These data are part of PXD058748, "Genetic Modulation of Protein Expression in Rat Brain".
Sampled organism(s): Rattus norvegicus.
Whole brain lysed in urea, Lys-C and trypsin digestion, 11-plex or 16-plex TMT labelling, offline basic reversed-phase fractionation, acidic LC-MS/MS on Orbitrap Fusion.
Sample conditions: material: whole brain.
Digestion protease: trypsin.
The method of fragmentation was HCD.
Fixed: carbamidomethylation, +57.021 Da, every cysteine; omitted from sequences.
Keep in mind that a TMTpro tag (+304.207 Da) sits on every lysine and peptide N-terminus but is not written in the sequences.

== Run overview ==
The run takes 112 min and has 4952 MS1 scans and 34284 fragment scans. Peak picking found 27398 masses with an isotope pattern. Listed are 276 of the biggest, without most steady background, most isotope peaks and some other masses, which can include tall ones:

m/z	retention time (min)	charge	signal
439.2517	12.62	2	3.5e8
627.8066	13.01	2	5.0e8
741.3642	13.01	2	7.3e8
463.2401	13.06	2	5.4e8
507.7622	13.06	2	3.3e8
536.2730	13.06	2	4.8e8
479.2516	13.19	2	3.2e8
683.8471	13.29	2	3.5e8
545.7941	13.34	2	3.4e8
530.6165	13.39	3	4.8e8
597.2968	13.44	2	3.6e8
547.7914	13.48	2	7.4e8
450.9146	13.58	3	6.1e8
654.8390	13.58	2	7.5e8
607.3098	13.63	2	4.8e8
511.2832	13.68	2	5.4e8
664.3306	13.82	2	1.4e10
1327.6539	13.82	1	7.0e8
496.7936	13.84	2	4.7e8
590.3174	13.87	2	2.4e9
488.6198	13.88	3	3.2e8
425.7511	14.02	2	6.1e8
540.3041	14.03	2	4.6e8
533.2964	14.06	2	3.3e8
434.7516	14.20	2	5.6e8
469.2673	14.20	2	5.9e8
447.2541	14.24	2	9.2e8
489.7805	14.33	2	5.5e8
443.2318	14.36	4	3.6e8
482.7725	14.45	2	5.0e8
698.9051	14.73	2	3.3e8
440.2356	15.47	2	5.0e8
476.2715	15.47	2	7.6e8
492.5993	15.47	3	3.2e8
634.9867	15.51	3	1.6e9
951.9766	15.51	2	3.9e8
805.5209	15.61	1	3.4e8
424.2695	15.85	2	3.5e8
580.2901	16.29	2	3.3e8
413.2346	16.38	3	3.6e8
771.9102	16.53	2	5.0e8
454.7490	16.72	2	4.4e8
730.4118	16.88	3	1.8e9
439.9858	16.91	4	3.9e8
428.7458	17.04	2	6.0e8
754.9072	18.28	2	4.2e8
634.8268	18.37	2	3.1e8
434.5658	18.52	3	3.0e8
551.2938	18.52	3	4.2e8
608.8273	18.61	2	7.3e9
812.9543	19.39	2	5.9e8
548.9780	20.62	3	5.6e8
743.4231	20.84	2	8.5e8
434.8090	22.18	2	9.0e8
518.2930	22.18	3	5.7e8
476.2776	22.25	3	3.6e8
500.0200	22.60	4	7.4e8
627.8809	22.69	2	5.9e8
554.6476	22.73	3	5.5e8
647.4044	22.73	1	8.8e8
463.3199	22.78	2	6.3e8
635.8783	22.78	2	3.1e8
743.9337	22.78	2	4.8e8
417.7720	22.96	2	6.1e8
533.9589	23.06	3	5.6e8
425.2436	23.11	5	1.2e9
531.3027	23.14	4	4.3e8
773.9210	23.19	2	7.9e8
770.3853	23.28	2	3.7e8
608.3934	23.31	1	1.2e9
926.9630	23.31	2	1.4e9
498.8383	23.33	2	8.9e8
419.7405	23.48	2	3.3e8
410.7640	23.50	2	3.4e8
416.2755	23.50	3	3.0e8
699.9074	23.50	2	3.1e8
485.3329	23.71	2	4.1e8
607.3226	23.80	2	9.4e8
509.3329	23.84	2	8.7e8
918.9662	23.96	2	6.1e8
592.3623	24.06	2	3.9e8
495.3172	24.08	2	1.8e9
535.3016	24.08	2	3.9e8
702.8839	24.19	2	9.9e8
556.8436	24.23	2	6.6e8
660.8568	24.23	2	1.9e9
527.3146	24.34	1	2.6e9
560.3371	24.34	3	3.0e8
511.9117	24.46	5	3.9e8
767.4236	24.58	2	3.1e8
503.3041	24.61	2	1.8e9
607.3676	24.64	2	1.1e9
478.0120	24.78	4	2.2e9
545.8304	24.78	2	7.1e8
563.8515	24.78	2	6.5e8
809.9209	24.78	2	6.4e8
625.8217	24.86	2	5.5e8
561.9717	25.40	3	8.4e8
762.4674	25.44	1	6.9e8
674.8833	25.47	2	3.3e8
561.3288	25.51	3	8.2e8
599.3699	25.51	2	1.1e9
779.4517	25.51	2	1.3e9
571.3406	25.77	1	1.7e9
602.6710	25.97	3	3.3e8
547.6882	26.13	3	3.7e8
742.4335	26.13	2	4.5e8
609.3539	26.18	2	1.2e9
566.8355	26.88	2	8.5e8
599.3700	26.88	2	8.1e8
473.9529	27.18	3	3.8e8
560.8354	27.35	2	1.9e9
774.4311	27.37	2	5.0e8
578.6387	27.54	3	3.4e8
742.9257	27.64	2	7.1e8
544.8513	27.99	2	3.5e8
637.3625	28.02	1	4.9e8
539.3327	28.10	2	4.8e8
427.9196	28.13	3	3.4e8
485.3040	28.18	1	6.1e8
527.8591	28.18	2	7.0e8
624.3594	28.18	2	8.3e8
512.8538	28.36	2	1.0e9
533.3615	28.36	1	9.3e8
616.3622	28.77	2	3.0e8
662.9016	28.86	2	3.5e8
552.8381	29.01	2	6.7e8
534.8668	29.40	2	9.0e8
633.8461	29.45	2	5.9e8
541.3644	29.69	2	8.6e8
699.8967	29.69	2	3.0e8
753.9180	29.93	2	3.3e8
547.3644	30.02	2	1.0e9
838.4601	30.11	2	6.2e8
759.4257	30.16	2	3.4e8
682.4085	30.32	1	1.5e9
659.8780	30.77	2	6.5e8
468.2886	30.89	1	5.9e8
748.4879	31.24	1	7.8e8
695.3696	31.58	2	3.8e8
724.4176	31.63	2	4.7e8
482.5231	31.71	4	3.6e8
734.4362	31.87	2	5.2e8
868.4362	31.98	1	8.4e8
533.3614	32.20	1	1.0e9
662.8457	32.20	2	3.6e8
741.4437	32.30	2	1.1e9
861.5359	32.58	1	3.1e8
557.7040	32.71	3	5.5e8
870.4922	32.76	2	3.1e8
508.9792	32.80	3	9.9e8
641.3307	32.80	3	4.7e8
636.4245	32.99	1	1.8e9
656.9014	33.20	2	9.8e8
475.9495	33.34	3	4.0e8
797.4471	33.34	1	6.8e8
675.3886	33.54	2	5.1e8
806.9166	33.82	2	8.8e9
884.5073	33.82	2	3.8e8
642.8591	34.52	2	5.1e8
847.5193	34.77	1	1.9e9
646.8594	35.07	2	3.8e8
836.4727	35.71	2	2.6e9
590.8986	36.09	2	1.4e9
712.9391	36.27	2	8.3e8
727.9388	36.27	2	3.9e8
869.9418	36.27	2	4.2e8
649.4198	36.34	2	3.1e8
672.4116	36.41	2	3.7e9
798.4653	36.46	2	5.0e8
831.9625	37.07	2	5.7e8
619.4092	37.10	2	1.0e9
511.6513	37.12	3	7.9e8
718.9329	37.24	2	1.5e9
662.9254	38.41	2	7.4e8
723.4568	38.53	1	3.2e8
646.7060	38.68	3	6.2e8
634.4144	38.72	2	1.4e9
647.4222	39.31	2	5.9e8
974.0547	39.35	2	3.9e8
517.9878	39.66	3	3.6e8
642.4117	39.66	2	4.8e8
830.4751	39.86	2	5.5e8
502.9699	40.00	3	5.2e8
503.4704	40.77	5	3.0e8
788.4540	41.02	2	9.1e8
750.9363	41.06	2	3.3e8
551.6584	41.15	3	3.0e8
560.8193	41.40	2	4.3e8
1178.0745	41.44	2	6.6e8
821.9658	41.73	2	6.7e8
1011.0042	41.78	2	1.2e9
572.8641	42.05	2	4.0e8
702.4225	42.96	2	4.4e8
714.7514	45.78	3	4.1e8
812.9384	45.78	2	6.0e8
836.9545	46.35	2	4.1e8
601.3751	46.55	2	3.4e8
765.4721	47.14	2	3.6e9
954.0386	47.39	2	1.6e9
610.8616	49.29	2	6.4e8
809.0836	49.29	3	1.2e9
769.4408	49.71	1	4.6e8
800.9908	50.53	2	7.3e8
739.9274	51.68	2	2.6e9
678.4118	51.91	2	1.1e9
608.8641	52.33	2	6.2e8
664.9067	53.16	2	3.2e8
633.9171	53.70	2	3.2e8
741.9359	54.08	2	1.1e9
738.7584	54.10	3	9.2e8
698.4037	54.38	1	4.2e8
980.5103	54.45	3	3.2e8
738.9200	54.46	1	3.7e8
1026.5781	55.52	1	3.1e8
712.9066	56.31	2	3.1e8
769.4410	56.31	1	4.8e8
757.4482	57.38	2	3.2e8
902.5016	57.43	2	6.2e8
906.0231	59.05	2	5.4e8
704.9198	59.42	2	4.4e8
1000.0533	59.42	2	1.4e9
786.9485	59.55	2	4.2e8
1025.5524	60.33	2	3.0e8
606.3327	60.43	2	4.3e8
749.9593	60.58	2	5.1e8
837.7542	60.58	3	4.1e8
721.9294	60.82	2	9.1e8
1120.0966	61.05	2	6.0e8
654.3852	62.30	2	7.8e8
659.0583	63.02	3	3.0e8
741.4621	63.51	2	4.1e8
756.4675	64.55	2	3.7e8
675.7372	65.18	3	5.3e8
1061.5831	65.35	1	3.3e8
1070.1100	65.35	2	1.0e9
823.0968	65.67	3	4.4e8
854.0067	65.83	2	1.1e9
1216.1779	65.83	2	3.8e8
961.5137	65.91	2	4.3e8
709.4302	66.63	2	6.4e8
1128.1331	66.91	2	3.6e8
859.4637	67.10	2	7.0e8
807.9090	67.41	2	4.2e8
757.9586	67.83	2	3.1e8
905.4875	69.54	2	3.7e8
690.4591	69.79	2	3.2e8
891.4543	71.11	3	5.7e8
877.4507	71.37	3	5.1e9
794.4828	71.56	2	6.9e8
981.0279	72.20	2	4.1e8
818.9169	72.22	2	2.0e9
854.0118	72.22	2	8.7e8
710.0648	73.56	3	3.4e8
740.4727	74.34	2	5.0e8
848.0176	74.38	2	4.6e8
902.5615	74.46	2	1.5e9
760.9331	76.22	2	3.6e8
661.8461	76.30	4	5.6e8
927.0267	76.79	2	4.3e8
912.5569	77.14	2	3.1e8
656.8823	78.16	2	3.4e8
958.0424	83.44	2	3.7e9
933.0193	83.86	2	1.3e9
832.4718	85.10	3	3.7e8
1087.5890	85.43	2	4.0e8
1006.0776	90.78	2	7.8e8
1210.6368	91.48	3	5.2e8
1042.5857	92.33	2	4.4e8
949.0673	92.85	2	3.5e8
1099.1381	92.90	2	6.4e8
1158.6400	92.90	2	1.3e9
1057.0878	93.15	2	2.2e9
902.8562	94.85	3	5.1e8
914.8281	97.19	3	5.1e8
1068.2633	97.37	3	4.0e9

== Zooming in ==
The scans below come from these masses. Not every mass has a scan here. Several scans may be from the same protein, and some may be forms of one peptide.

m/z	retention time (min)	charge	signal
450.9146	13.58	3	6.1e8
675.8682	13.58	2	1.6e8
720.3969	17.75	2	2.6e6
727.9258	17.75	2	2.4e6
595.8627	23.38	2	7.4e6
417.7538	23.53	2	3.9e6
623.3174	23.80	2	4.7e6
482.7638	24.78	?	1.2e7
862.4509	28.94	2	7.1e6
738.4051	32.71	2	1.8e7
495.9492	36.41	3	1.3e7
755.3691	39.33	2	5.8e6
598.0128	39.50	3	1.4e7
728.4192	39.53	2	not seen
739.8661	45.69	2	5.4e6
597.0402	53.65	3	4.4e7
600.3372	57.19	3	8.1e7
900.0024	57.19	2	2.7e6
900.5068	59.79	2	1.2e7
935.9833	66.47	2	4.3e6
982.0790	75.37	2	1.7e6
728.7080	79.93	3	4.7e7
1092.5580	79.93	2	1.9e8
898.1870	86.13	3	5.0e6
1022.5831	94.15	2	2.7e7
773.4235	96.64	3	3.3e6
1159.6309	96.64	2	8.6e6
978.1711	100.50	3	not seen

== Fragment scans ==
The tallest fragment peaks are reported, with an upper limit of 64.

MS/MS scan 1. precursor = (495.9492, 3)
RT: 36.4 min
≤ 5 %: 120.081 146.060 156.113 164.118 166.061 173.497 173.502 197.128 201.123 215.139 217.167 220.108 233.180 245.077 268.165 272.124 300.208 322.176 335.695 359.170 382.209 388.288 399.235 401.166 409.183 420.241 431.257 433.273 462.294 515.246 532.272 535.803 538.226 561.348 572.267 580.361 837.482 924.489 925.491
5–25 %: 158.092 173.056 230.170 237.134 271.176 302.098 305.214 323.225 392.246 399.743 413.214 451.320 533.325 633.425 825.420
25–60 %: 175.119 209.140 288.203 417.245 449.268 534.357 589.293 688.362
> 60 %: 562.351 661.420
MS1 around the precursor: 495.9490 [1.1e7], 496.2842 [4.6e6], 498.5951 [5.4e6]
Possible peptides:
1) SGLVHVGDELR - 99%
Fragment matches:
- 158.092: y(1)-NH3
- 173.056: int(GD)
- 175.119: y(1)
- 209.140: int(VH-CO)
- 237.134: int(VH)
- 245.077: int(DE)
- 271.176: y(2)-NH3
- 272.124: int(VGD)
- 288.203: y(2)
- 302.098: int(GDE)
- 305.214: tag ion
- 392.246: b(1)
- 399.235: y(3)-H2O
- 399.743: b(5)^2
- 401.166: int(VGDE)
- 409.183: int(HVGD)
- 413.214: y(7)^2
- 417.245: y(3)
- 431.257: b(2)-H2O
- 449.268: b(2)
- 515.246: y(4)-NH3
- 532.272: y(4)
- 534.357: a(3)
- 562.351: b(3)
- 572.267: y(5)-NH3
- 589.293: y(5)
- 633.425: a(4)
- 661.420: b(4)
- 688.362: y(6)
- 825.420: y(7)
- 924.489: y(8)
- 925.491: y(8) 13C

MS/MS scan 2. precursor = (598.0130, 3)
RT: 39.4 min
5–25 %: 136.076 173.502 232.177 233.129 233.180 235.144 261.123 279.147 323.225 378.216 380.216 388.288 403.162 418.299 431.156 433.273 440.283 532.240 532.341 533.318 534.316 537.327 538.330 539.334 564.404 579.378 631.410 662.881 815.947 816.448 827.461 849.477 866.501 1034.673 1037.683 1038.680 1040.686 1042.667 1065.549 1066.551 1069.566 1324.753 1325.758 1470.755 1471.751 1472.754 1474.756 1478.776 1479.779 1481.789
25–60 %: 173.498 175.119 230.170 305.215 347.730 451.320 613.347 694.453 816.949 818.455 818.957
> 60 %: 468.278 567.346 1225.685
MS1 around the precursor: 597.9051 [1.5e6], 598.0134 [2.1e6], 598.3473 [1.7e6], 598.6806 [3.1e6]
Possible peptides:
1) YVPYVGDSKR - 99%
Fragment matches:
- 136.076: imm Y
- 175.119: y(1)
- 233.129: int(PY-CO)
- 261.123: int(PY)
- 305.215: tag ion
- 347.730: y(3)^2
- 440.283: a(1)
- 468.278: b(1)
- 532.240: int(PYVGD)
- 567.346: b(2)
- 613.347: y(8)^2
- 662.881: y(9)^2
- 694.453: y(3)
- 827.461: b(4)
- 849.477: y(5)-NH3
- 866.501: y(5)
- 1225.685: y(8)
- 1324.753: y(9)
- 1325.758: y(9) 13C

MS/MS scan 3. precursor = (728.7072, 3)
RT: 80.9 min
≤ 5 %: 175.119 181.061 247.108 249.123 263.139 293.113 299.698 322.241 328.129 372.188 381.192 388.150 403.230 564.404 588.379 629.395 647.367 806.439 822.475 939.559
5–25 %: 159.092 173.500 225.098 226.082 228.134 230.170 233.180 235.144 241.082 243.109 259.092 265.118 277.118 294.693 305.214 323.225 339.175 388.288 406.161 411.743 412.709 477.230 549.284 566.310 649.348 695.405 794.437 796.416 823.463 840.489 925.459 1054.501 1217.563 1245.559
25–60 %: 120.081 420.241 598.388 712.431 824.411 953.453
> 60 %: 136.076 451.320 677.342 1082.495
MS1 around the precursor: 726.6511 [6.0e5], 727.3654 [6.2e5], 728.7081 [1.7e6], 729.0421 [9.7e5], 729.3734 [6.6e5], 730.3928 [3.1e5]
Possible peptides:
1) DEQFEEYVQNFK - 99%
Fragment matches:
- 120.081: imm F
- 136.076: imm Y
- 228.134: int(VQ)
- 235.144: int(YV-CO)
- 241.082: int(EE-H2O)
- 243.109: int(QN)
- 249.123: int(FE-CO)
- 259.092: int(EE)
- 263.139: int(YV)
- 265.118: int(EY-CO)
- 277.118: int(FE)
- 293.113: int(EY)
- 299.698: y(2)^2
- 305.214: tag ion
- 388.150: int(FEE-H2O)
- 406.161: int(FEE)
- 420.241: b(1)
- 451.320: y(1)
- 549.284: b(2)
- 598.388: y(2)
- 649.348: a(3)
- 677.342: b(3)
- 695.405: y(3)-NH3
- 712.431: y(3)
- 796.416: a(4)
- 822.475: y(4)-H2O
- 823.463: y(4)-NH3
- 824.411: b(4)
- 840.489: y(4)
- 925.459: a(5)
- 939.559: y(5)
- 953.453: b(5)
- 1054.501: a(6)
- 1082.495: b(6)
- 1217.563: a(7)
- 1245.559: b(7)

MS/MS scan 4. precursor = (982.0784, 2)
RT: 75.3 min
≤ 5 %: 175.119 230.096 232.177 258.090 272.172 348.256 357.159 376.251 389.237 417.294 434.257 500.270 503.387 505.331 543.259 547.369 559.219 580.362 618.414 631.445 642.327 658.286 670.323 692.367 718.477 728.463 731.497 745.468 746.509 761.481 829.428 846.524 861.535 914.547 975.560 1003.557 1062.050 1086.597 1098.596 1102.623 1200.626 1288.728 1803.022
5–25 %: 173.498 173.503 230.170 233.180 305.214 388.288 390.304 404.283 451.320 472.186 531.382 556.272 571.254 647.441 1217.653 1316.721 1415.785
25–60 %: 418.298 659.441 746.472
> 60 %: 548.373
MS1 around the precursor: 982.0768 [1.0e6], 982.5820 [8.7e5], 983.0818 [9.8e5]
Possible peptides:
1) LLQSPCVDVVPK - 99%
Fragment matches:
- 230.096: int(PC-CO)
- 258.090: int(PC)
- 305.214: tag ion
- 357.159: int(PCV)
- 390.304: a(1)
- 418.298: b(1)
- 451.320: y(1)
- 472.186: int(PCVD)
- 503.387: a(2)
- 531.382: b(2)
- 548.373: y(2)
- 571.254: int(PCVDV)
- 631.445: a(3)
- 647.441: y(3)
- 659.441: b(3)
- 670.323: int(PCVDVV)
- 718.477: a(4)
- 728.463: b(4)-H2O
- 746.472: b(4)
- 746.509: y(4)
- 861.535: y(5)
- 975.560: a(6)
- 1003.557: b(6)
- 1102.623: b(7)
- 1200.626: b(8)-NH3
- 1217.653: b(8)
- 1288.728: a(9)
- 1316.721: b(9)
- 1415.785: b(10)

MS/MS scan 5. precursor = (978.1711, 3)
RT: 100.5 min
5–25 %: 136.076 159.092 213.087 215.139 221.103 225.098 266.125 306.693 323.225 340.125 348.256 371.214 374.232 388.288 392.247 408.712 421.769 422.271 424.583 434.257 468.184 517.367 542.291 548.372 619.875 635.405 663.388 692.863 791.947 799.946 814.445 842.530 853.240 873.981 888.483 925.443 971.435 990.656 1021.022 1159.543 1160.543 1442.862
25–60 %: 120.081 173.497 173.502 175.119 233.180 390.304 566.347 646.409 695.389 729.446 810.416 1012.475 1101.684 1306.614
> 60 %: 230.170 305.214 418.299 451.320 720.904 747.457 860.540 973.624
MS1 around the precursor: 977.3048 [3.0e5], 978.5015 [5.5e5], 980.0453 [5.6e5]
Possible peptides:
1) IVETLIQHSDWFFSDDEDK - 90%
Fragment matches:
- 120.081: imm F
- 159.092: imm W
- 215.139: int(TL)
- 225.098: int(HS)
- 266.125: int(QH)
- 305.214: tag ion
- 340.125: int(HSD)
- 390.304: a(1)
- 418.299: b(1)
- 451.320: y(1)
- 468.184: int(QHSD)
- 517.367: b(2)
- 566.347: y(2)
- 619.875: b(8)^2
- 646.409: b(3)
- 663.388: b(9)^2
- 695.389: y(3)
- 720.904: b(10)^2
- 729.446: b(4)-H2O
- 747.457: b(4)
- 810.416: y(4)
- 842.530: b(5)-H2O
- 860.540: b(5)
- 925.443: y(5)
- 971.435: y(13)-H2O^2
- 973.624: b(6)
- 1012.475: y(6)
- 1101.684: b(7)
- 1159.543: y(7)
- 1160.543: y(7) 13C
- 1306.614: y(8)

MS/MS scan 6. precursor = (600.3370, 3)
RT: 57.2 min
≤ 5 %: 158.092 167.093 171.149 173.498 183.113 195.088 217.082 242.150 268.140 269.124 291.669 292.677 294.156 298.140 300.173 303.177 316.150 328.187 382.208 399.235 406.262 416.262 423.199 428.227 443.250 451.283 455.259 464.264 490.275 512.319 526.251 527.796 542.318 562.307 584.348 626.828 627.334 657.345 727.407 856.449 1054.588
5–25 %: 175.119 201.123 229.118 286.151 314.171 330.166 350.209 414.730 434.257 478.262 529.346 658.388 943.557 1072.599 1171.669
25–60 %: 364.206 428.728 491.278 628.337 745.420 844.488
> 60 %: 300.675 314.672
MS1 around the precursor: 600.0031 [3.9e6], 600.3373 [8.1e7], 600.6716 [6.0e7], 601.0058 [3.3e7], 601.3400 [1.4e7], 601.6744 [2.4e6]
Possible peptides:
1) EGHVEVVSELLQR - 99%
Fragment matches:
- 158.092: y(1)-NH3
- 167.093: int(GH-CO)
- 175.119: y(1)
- 195.088: int(GH)
- 201.123: int(VE-CO)
- 217.082: int(SE)
- 229.118: int(VE)
- 242.150: int(LQ)
- 286.151: y(2)-NH3
- 294.156: int(GHV)
- 298.140: int(VSE-H2O)
- 303.177: y(2)
- 314.672: b(3)^2
- 316.150: int(VSE)
- 328.187: int(VEV)
- 330.166: int(SEL)
- 364.206: b(4)^2
- 399.235: y(3)-NH3
- 406.262: a(1)
- 416.262: y(3)
- 423.199: int(GHVE)
- 428.728: b(5)^2
- 434.257: b(1)
- 443.250: int(SELL)
- 478.262: b(6)^2
- 491.278: b(2)
- 512.319: y(4)-NH3
- 527.796: b(7)^2
- 529.346: y(4)
- 562.307: b(8)-H2O^2
- 626.828: b(9)-H2O^2
- 628.337: b(3)
- 658.388: y(5)
- 727.407: b(4)
- 745.420: y(6)
- 844.488: y(7)
- 856.449: b(5)
- 943.557: y(8)
- 1054.588: b(7)
- 1072.599: y(9)
- 1171.669: y(10)

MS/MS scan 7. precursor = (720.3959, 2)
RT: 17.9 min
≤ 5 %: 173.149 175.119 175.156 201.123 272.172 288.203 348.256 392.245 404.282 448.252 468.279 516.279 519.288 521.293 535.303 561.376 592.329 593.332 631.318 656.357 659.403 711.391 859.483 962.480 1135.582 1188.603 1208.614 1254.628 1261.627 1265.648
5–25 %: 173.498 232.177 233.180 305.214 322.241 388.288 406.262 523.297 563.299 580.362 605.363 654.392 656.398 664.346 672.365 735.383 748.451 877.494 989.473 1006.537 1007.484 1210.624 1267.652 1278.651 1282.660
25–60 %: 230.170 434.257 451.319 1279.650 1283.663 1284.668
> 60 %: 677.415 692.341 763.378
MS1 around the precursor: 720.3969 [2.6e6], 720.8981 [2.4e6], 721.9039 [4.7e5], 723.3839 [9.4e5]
Possible peptides:
1) EEEAPEK - 99%
Fragment matches:
- 305.214: tag ion
- 406.262: a(1)
- 434.257: b(1)
- 451.319: y(1)
- 535.303: a(2)
- 563.299: b(2)
- 580.362: y(2)
- 659.403: y(3)-H2O
- 664.346: a(3)
- 677.415: y(3)
- 692.341: b(3)
- 711.391: prec-H2O^2
- 735.383: a(4)
- 748.451: y(4)
- 763.378: b(4)
- 859.483: y(5)-H2O
- 877.494: y(5)
- 989.473: b(6)
- 1006.537: y(6)

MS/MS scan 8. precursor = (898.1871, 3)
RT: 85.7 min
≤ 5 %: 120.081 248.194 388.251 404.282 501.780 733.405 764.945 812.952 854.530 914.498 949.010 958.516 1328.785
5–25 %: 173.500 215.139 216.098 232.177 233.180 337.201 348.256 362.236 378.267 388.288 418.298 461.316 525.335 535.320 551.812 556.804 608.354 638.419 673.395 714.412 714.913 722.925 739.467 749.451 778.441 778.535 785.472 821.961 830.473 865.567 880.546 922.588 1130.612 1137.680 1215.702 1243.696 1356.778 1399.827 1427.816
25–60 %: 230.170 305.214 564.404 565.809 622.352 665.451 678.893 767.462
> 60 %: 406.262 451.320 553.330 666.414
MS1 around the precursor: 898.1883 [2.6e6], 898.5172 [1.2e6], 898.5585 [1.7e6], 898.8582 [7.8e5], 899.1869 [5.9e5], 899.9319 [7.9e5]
Possible peptides:
1) RPDEISQILAQSQGSITLK - 99%
Fragment matches:
- 215.139: int(IT)
- 216.098: int(SQ)
- 305.214: tag ion
- 337.201: b(3)^2
- 451.320: y(1)
- 461.316: b(1)
- 501.780: b(6)^2
- 556.804: b(7)-H2O^2
- 564.404: y(2)
- 565.809: b(7)^2
- 622.352: b(8)^2
- 665.451: y(3)
- 673.395: b(3)
- 678.893: b(9)^2
- 714.412: b(10)^2
- 714.913: b(10)^2 13C
- 778.441: b(11)^2
- 778.535: y(4)
- 812.952: b(12)-H2O^2
- 821.961: b(12)^2
- 865.567: y(5)
- 914.498: b(14)^2
- 922.588: y(6)
- 949.010: b(15)-H2O^2
- 1130.612: b(7)
- 1137.680: y(8)
- 1215.702: a(8)
- 1243.696: b(8)
- 1328.785: a(9)
- 1356.778: b(9)
- 1399.827: a(10)
- 1427.816: b(10)

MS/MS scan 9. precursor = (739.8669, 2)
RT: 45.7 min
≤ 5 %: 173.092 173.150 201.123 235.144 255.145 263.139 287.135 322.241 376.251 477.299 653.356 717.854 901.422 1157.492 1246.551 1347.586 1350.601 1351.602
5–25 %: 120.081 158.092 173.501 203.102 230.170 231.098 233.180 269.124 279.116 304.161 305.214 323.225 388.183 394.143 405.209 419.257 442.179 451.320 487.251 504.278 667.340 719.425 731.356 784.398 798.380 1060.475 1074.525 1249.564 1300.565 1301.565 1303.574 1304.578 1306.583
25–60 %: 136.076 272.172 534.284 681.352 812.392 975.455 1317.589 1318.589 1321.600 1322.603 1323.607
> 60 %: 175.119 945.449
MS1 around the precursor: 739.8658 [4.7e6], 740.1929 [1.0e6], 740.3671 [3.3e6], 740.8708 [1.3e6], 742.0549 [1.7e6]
Possible peptides:
1) NDFMYVTER - 99%
Fragment matches:
- 120.081: imm F
- 136.076: imm Y
- 158.092: y(1)-NH3
- 175.119: y(1)
- 201.123: int(VT)
- 203.102: int(TE-CO)
- 231.098: int(TE)
- 235.144: int(YV-CO)
- 263.139: int(YV)
- 279.116: int(FM)
- 287.135: y(2)-NH3
- 304.161: y(2)
- 305.214: tag ion
- 388.183: y(3)-NH3
- 394.143: int(DFM)
- 405.209: y(3)
- 419.257: b(1)
- 442.179: int(FMY)
- 487.251: y(4)-NH3
- 504.278: y(4)
- 534.284: b(2)
- 653.356: a(3)
- 667.340: y(5)
- 681.352: b(3)
- 731.356: prec-NH3^2
- 784.398: a(4)
- 798.380: y(6)
- 812.392: b(4)
- 945.449: y(7)
- 975.455: b(5)
- 1060.475: y(8)
- 1074.525: b(6)

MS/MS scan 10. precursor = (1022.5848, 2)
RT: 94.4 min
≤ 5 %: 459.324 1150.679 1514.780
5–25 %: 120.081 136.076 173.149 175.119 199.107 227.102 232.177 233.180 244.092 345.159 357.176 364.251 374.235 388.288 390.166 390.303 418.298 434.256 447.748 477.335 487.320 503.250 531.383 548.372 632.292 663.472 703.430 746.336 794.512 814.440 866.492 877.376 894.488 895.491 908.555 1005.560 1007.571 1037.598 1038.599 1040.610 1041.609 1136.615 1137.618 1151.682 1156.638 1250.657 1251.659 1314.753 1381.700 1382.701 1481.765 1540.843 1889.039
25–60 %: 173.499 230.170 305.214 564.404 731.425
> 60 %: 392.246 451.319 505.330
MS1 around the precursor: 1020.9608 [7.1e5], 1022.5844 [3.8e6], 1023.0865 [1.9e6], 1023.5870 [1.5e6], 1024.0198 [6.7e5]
Possible peptides:
1) SLPEYLENMVIK - 99%
Fragment matches:
- 136.076: imm Y
- 199.107: int(PE-CO)
- 227.102: int(PE)
- 244.092: int(EN)
- 305.214: tag ion
- 345.159: int(NMV)
- 357.176: int(LEN)
- 364.251: a(1)
- 390.166: int(PEY)
- 392.246: b(1)
- 451.319: y(1)
- 477.335: a(2)
- 487.320: b(2)-H2O
- 503.250: int(LPEY)
- 505.330: b(2)
- 564.404: y(2)
- 632.292: int(PEYLE)
- 663.472: y(3)
- 703.430: a(4)
- 731.425: b(4)
- 746.336: int(PEYLEN)
- 794.512: y(4)
- 866.492: a(5)
- 894.488: b(5)
- 908.555: y(5)
- 1007.571: b(6)
- 1037.598: y(6)
- 1038.599: y(6) 13C
- 1136.615: b(7)
- 1137.618: b(7) 13C
- 1150.679: y(7)
- 1250.657: b(8)
- 1381.700: b(9)

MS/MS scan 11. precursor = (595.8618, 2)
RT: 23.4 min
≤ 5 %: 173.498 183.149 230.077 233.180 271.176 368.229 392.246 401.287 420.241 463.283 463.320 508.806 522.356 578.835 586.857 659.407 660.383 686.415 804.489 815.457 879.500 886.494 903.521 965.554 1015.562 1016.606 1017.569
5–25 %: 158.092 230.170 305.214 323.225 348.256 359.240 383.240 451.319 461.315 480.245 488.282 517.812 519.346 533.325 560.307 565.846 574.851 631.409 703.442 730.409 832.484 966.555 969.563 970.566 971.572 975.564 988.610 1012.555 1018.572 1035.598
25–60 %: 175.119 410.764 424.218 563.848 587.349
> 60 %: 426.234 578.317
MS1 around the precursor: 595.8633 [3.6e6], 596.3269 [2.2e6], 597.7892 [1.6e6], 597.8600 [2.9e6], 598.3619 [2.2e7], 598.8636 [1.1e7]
Possible peptides:
1) RLEEALR - 85%
2) RLEEAIR - 10%
Leucine and isoleucine cannot be told apart here.
Fragment matches, taking the likeliest candidate:
- 158.092: y(1)-NH3
- 175.119: y(1)
- 271.176: y(2)-NH3
- 305.214: tag ion
- 359.240: y(3)
- 461.315: b(1)
- 488.282: y(4)
- 508.806: b(6)^2
- 586.857: prec-H2O^2
- 587.349: prec-NH3^2
- 686.415: b(3)-NH3
- 703.442: b(3)
- 730.409: y(6)
- 804.489: a(4)
- 815.457: b(4)-NH3
- 832.484: b(4)
- 886.494: b(5)-NH3
- 903.521: b(5)
- 988.610: a(6)
- 1016.606: b(6)

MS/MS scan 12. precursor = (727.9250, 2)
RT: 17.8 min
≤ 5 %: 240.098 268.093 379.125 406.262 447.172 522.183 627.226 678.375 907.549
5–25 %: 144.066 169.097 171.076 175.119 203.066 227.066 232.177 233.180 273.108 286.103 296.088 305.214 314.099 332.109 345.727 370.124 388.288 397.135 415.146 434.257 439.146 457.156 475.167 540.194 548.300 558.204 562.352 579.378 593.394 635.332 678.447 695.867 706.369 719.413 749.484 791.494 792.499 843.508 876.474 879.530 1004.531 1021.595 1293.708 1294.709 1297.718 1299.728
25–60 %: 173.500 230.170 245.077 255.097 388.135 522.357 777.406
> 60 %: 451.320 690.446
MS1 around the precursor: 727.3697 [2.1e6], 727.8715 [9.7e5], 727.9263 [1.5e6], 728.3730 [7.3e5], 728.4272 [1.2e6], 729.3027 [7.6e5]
Possible peptides:
1) ENSAAVQK - 99%
Fragment matches:
- 305.214: tag ion
- 406.262: a(1)
- 434.257: b(1)
- 451.320: y(1)
- 548.300: b(2)
- 562.352: y(2)-NH3
- 579.378: y(2)
- 635.332: b(3)
- 678.375: a(4)
- 678.447: y(3)
- 706.369: b(4)
- 719.413: prec-NH3^2
- 749.484: y(4)
- 777.406: b(5)
- 876.474: b(6)
- 907.549: y(6)
- 1004.531: b(7)
- 1021.595: y(7)

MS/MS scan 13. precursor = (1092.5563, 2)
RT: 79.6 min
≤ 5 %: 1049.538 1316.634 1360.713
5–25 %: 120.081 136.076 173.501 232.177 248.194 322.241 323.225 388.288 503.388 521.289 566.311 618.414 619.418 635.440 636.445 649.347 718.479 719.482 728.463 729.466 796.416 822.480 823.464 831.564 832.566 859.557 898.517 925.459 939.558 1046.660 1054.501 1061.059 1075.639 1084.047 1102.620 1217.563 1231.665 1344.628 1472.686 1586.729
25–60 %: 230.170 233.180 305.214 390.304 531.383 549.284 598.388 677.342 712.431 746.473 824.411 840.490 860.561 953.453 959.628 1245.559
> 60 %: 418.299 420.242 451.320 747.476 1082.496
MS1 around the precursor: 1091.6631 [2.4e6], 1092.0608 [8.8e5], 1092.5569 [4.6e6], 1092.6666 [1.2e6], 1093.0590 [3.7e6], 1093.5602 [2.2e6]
Same neutral mass as scan 3, in a different charge state. The peaks in common include that scan's b(5), b(6), b(7), y(1), y(2), y(3), y(4) and y(5).
Possible peptides:
1) DEQFEEYVQNFK - 99%
Fragment matches:
- 120.081: imm F
- 136.076: imm Y
- 305.214: tag ion
- 420.242: b(1)
- 451.320: y(1)
- 521.289: a(2)
- 549.284: b(2)
- 598.388: y(2)
- 649.347: a(3)
- 677.342: b(3)
- 712.431: y(3)
- 796.416: a(4)
- 822.480: y(4)-H2O
- 823.464: y(4)-NH3
- 824.411: b(4)
- 840.490: y(4)
- 925.459: a(5)
- 939.558: y(5)
- 953.453: b(5)
- 1054.501: a(6)
- 1082.496: b(6)
- 1084.047: prec-NH3^2
- 1102.620: y(6)
- 1217.563: a(7)
- 1231.665: y(7)
- 1245.559: b(7)
- 1316.634: a(8)
- 1344.628: b(8)
- 1360.713: y(8)
- 1472.686: b(9)
- 1586.729: b(10)

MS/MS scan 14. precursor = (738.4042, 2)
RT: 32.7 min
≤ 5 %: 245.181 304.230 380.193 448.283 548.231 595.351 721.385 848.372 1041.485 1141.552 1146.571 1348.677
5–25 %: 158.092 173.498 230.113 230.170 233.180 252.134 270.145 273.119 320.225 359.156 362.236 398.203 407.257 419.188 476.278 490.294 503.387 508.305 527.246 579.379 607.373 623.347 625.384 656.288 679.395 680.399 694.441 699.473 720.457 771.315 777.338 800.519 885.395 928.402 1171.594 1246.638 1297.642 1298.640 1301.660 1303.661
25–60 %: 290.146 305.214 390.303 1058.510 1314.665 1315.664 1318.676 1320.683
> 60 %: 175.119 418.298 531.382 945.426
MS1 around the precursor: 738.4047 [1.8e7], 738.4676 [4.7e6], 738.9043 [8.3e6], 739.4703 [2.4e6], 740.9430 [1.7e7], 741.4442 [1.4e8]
Possible peptides:
1) IIPATQEEDR - 99%
Fragment matches:
- 158.092: y(1)-NH3
- 175.119: y(1)
- 230.113: int(TQ)
- 252.134: int(PAT-H2O)
- 270.145: int(PAT)
- 273.119: y(2)-NH3
- 290.146: y(2)
- 305.214: tag ion
- 359.156: int(TQE)
- 390.303: a(1)
- 398.203: int(PATQ)
- 418.298: b(1)
- 419.188: y(3)
- 503.387: a(2)
- 527.246: int(PATQE)
- 531.382: b(2)
- 548.231: y(4)
- 656.288: int(PATQEE)
- 699.473: b(4)
- 777.338: y(6)
- 800.519: b(5)
- 848.372: y(7)
- 928.402: y(8)-NH3
- 945.426: y(8)
- 1041.485: y(9)-NH3
- 1058.510: y(9)

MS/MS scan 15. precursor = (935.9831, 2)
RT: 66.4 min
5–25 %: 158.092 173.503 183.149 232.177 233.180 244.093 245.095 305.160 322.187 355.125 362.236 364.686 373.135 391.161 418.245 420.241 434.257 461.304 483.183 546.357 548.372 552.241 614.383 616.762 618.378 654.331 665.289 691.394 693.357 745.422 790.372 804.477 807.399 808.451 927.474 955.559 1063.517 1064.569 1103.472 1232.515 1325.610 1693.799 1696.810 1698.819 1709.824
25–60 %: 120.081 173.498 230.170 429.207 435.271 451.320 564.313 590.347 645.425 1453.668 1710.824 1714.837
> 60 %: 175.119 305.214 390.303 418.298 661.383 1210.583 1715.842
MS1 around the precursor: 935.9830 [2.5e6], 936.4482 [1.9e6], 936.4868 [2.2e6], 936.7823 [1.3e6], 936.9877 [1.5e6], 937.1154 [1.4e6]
Possible peptides:
1) IQDFQQNEELFR - 99%
Fragment matches:
- 120.081: imm F
- 158.092: y(1)-NH3
- 175.119: y(1)
- 244.093: int(QD)
- 305.160: y(2)-NH3
- 305.214: tag ion
- 322.187: y(2)
- 355.125: int(NEE-H2O)
- 373.135: int(NEE)
- 390.303: a(1)
- 391.161: int(QDF)
- 418.245: y(3)-NH3
- 418.298: b(1)
- 435.271: y(3)
- 546.357: b(2)
- 564.313: y(4)
- 661.383: b(3)
- 693.357: y(5)
- 790.372: y(6)-NH3
- 807.399: y(6)
- 808.451: b(4)
- 927.474: prec-NH3^2
- 1063.517: y(8)
- 1064.569: b(6)
- 1210.583: y(9)
- 1325.610: y(10)
- 1453.668: y(11)

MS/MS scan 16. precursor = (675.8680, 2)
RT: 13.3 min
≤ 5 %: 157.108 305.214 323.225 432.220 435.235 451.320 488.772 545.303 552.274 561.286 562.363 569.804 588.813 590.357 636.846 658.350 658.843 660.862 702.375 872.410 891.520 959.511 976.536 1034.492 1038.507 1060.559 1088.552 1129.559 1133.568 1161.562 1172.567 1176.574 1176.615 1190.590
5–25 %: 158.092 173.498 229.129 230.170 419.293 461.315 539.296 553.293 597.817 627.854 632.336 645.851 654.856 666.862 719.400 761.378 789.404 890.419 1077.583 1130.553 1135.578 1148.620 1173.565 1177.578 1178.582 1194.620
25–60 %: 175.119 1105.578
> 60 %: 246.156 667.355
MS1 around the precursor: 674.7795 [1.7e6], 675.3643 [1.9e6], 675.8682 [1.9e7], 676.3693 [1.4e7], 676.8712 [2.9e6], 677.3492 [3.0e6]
Possible peptides:
1) REESLGEAR - 99%
Fragment matches:
- 157.108: y(1)-H2O
- 158.092: y(1)-NH3
- 175.119: y(1)
- 229.129: y(2)-NH3
- 246.156: y(2)
- 305.214: tag ion
- 432.220: y(4)
- 461.315: b(1)
- 488.772: b(6)^2
- 545.303: y(5)
- 553.293: b(7)^2
- 562.363: a(2)
- 588.813: b(8)^2
- 590.357: b(2)
- 632.336: y(6)
- 666.862: prec-H2O^2
- 667.355: prec-NH3^2
- 702.375: b(3)-NH3
- 719.400: b(3)
- 761.378: y(7)
- 789.404: b(4)-NH3
- 872.410: y(8)-H2O
- 890.419: y(8)
- 959.511: b(6)-NH3
- 976.536: b(6)
- 1077.583: a(7)
- 1088.552: b(7)-NH3
- 1105.578: b(7)
- 1148.620: a(8)
- 1176.615: b(8)

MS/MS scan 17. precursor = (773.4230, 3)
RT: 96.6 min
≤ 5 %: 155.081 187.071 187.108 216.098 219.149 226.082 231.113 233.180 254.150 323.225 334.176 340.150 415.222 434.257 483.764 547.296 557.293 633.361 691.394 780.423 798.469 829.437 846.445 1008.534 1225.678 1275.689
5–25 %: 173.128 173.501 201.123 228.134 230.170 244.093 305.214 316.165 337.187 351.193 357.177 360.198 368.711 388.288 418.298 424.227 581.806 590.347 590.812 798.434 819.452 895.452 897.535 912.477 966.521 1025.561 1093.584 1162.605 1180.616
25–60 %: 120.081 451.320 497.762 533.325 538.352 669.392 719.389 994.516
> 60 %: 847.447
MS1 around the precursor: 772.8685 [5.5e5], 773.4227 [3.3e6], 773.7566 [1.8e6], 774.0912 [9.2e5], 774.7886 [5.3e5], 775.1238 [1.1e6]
Possible peptides:
1) LDGEQFVSLLNEMSK - 99%
Fragment matches:
- 120.081: imm F
- 173.128: int(SL-CO)
- 187.071: int(GE)
- 187.108: int(VS)
- 201.123: int(SL)
- 216.098: int(NE-CO)
- 226.082: int(NE-H2O)
- 228.134: int(LN)
- 244.093: int(NE)
- 305.214: tag ion
- 316.165: int(FVS-H2O)
- 334.176: int(FVS)
- 357.177: int(LNE)
- 418.298: b(1)
- 451.320: y(1)
- 533.325: b(2)
- 538.352: y(2)
- 590.347: b(3)
- 669.392: y(3)
- 691.394: a(4)
- 719.389: b(4)
- 780.423: y(4)-H2O
- 798.434: y(4)
- 819.452: a(5)
- 829.437: b(5)-H2O
- 847.447: b(5)
- 895.452: y(5)-NH3
- 912.477: y(5)
- 966.521: a(6)
- 994.516: b(6)
- 1008.534: y(6)-NH3
- 1025.561: y(6)
- 1093.584: b(7)
- 1162.605: b(8)-H2O
- 1180.616: b(8)
- 1225.678: y(8)
- 1275.689: b(9)-H2O

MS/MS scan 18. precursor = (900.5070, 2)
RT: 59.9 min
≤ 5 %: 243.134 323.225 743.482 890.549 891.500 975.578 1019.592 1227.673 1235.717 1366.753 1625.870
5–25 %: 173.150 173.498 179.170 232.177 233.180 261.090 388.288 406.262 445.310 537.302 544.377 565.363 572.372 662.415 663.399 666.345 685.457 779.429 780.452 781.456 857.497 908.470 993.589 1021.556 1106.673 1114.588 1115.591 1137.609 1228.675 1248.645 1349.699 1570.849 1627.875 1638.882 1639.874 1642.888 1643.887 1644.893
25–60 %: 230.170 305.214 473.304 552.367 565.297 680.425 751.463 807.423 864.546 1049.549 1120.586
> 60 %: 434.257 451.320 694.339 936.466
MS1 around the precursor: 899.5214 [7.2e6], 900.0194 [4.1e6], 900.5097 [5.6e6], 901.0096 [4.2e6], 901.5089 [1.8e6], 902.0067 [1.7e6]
Possible peptides:
1) EMELELAQTK - 99%
Fragment matches:
- 243.134: int(EL)
- 261.090: int(ME)
- 305.214: tag ion
- 406.262: a(1)
- 434.257: b(1)
- 451.320: y(1)
- 537.302: a(2)
- 552.367: y(2)
- 565.297: b(2)
- 662.415: y(3)-H2O
- 663.399: y(3)-NH3
- 666.345: a(3)
- 680.425: y(3)
- 694.339: b(3)
- 751.463: y(4)
- 779.429: a(4)
- 807.423: b(4)
- 864.546: y(5)
- 891.500: prec-H2O^2
- 908.470: a(5)
- 936.466: b(5)
- 975.578: y(6)-H2O
- 993.589: y(6)
- 1021.556: a(6)
- 1049.549: b(6)
- 1106.673: y(7)
- 1120.586: b(7)
- 1235.717: y(8)
- 1248.645: b(8)
- 1349.699: b(9)
- 1366.753: y(9)

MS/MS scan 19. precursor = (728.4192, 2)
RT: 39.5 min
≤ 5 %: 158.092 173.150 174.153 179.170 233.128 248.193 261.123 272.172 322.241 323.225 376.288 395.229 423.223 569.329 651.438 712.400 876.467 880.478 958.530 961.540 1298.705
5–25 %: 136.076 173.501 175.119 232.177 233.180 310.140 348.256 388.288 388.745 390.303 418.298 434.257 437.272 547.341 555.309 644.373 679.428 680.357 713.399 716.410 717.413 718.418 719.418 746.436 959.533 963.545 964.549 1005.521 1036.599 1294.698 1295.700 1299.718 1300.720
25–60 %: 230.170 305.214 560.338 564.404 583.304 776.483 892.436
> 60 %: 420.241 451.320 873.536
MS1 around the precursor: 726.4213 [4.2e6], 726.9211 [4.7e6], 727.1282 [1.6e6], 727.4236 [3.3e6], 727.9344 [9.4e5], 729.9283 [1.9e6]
Possible peptides:
1) DYPPDIK - 99%
Fragment matches:
- 136.076: imm Y
- 233.128: int(YP-CO)
- 261.123: int(YP)
- 305.214: tag ion
- 310.140: int(PPD)
- 388.745: y(4)^2
- 420.241: b(1)
- 423.223: int(PPDI)
- 437.272: y(5)^2
- 451.320: y(1)
- 555.309: a(2)
- 564.404: y(2)
- 583.304: b(2)
- 679.428: y(3)
- 680.357: b(3)
- 719.418: prec-H2O^2
- 776.483: y(4)
- 873.536: y(5)
- 892.436: b(5)
- 1005.521: b(6)
- 1036.599: y(6)

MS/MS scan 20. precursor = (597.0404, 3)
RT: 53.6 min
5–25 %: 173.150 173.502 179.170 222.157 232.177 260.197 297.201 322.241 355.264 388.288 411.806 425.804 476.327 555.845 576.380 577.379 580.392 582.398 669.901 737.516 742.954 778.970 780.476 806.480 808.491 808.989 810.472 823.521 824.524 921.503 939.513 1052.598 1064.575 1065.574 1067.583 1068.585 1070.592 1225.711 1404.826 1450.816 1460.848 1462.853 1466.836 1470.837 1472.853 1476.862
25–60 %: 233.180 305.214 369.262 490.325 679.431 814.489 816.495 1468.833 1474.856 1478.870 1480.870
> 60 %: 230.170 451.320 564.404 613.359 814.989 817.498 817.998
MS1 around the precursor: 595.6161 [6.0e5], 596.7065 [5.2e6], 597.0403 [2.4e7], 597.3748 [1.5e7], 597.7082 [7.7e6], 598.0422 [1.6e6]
Possible peptides:
1) KLEMDLK - 99%
Fragment matches:
- 305.214: tag ion
- 369.262: b(1)^2
- 425.804: b(2)^2
- 451.320: y(1)
- 490.325: b(3)^2
- 555.845: b(4)^2
- 564.404: y(2)
- 613.359: b(5)^2
- 669.901: b(6)^2
- 679.431: y(3)
- 737.516: b(1)
- 810.472: y(4)
- 921.503: y(5)-H2O
- 939.513: y(5)
- 1052.598: y(6)
- 1225.711: b(5)

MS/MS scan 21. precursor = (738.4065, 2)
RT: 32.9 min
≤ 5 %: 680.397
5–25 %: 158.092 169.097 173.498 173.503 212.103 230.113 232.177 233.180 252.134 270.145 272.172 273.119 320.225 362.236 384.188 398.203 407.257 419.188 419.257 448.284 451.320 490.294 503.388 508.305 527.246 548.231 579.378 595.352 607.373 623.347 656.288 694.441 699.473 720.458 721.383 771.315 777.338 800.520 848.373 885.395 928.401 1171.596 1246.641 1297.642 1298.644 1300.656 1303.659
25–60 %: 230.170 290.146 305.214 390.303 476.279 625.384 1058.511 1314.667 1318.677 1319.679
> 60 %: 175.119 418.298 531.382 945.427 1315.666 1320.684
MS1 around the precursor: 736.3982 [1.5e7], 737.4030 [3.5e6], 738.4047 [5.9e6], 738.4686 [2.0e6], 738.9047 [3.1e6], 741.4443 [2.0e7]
The same precursor as scan 14 and at about the same time. Shared peaks include scan 14's y(1), y(2), y(3), y(4), y(6), y(7), y(8) and y(9).
Possible peptides:
1) IIPATQEEDR - 99%
Fragment matches:
- 158.092: y(1)-NH3
- 175.119: y(1)
- 252.134: int(PAT-H2O)
- 270.145: int(PAT)
- 273.119: y(2)-NH3
- 290.146: y(2)
- 305.214: tag ion
- 390.303: a(1)
- 398.203: int(PATQ)
- 418.298: b(1)
- 419.188: y(3)
- 503.388: a(2)
- 527.246: int(PATQE)
- 531.382: b(2)
- 548.231: y(4)
- 656.288: int(PATQEE)
- 699.473: b(4)
- 777.338: y(6)
- 800.520: b(5)
- 848.373: y(7)
- 928.401: y(8)-NH3
- 945.427: y(8)
- 1058.511: y(9)

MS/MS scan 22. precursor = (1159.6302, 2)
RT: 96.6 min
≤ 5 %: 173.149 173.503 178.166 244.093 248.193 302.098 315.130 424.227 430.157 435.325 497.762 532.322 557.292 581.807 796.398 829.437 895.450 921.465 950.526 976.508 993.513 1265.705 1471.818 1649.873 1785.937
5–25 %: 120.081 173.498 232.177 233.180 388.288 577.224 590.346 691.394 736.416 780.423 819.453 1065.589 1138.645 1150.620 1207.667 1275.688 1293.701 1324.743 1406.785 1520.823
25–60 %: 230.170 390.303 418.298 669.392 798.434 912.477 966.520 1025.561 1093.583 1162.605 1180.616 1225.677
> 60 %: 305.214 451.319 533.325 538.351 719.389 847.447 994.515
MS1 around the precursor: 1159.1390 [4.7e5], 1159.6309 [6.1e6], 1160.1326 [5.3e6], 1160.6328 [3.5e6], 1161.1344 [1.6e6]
Same neutral mass as scan 17, in a different charge state and at about the same time. The peaks in common include scan 17's b(8), y(1), y(2), y(3), y(4), y(5), y(6) and y(8).
Possible peptides:
1) LDGEQFVSLLNEMSK - 99%
Fragment matches:
- 120.081: imm F
- 244.093: int(NE)
- 302.098: int(DGE)
- 305.214: tag ion
- 315.130: int(GEQ)
- 390.303: a(1)
- 418.298: b(1)
- 430.157: int(DGEQ)
- 451.319: y(1)
- 533.325: b(2)
- 538.351: y(2)
- 590.346: b(3)
- 669.392: y(3)
- 691.394: a(4)
- 719.389: b(4)
- 736.416: y(10)^2
- 780.423: y(4)-H2O
- 798.434: y(4)
- 819.453: a(5)
- 829.437: b(5)-H2O
- 847.447: b(5)
- 895.450: y(5)-NH3
- 912.477: y(5)
- 966.520: a(6)
- 976.508: b(6)-H2O
- 994.515: b(6)
- 1025.561: y(6)
- 1065.589: a(7)
- 1093.583: b(7)
- 1138.645: y(7)
- 1150.620: prec-H2O^2
- 1162.605: b(8)-H2O
- 1180.616: b(8)
- 1207.667: y(8)-H2O
- 1225.677: y(8)
- 1265.705: a(9)
- 1275.688: b(9)-H2O
- 1293.701: b(9)
- 1324.743: y(9)
- 1406.785: b(10)
- 1471.818: y(10)
- 1520.823: b(11)
- 1649.873: b(12)
- 1785.937: y(13)

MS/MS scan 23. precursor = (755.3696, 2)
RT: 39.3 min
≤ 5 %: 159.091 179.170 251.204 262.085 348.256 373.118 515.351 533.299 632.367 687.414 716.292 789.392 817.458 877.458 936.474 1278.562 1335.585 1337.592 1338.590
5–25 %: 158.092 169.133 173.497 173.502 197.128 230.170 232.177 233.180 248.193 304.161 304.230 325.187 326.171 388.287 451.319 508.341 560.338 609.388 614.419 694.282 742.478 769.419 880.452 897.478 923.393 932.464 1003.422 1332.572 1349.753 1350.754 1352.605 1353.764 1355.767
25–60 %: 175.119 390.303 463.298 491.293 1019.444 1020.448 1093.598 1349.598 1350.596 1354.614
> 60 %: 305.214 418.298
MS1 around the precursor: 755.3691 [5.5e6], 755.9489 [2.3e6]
Possible peptides:
1) WPVETCEER - 99%
Fragment matches:
- 158.092: y(1)-NH3
- 159.091: imm W
- 175.119: y(1)
- 304.161: y(2)
- 305.214: tag ion
- 463.298: a(1)
- 491.293: b(1)
- 687.414: b(3)
- 694.282: y(5)
- 1019.444: y(8)

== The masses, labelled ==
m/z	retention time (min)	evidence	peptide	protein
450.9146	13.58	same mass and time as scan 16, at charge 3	REESLGEAR	Sptbn2
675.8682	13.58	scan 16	REESLGEAR	Sptbn2
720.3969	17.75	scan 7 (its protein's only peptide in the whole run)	EEEAPEK	Eeig2 (rests on one peptide)
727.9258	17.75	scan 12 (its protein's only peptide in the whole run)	ENSAAVQK	Gbp2 (rests on one peptide)
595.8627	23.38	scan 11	RLEEALR	Sptbn2 (or a close relative)
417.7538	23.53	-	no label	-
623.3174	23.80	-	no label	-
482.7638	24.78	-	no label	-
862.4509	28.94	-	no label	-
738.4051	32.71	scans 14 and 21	IIPATQEEDR	Mpp3
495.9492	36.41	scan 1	SGLVHVGDELR	Mpp3
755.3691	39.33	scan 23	WPVETCEER	Nptx2
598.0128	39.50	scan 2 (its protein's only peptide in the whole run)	YVPYVGDSKR	Isyna1 (rests on one peptide)
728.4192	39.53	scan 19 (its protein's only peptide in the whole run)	DYPPDIK	Mlc1 (rests on one peptide)
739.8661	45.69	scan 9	NDFMYVTER	Ank3
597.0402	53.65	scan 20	KLEMDLK	Myh9
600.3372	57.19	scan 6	EGHVEVVSELLQR	Ank3
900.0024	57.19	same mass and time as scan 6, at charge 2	EGHVEVVSELLQR	Ank3
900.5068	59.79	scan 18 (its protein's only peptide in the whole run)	EMELELAQTK	Rabgap1l (rests on one peptide)
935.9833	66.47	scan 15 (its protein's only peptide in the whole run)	IQDFQQNEELFR	Phyh (rests on one peptide)
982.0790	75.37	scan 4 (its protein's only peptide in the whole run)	LLQSPCVDVVPK	Slc38a7 (rests on one peptide)
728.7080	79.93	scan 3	DEQFEEYVQNFK	Amph
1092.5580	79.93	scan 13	DEQFEEYVQNFK	Amph
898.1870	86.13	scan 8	RPDEISQILAQSQGSITLK	Mpp3
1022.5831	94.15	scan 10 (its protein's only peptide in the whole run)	SLPEYLENMVIK	Thoc1 (rests on one peptide)
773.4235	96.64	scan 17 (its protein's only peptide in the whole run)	LDGEQFVSLLNEMSK	Abca8a (rests on one peptide)
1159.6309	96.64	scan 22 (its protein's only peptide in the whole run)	LDGEQFVSLLNEMSK	Abca8a (rests on one peptide)
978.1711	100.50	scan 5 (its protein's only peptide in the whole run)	IVETLIQHSDWFFSDDEDK	Arhgap23 (rests on one peptide)

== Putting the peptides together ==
- Scans 1, 8, 14 and 21: 3 peptides of MAGUK p55 subfamily member 3 (Mpp3, O88954). These scans cover residues 174-184 and 195-223 of its 585 residues.
- Scans 6 and 9: 2 peptides of Ankyrin 3 (Ank3, A0ABK0M8U1). These scans cover residues 67-79 and 2847-2855 of its 4292 residues.
- Scans 11 and 16: 2 peptides of Spectrin beta chain, non-erythrocytic 2 (Sptbn2, Q9QWN8). These scans cover residues 1057-1065 and 1583-1589 of its 2388 residues. 1 of the peptides could also come from a close relative.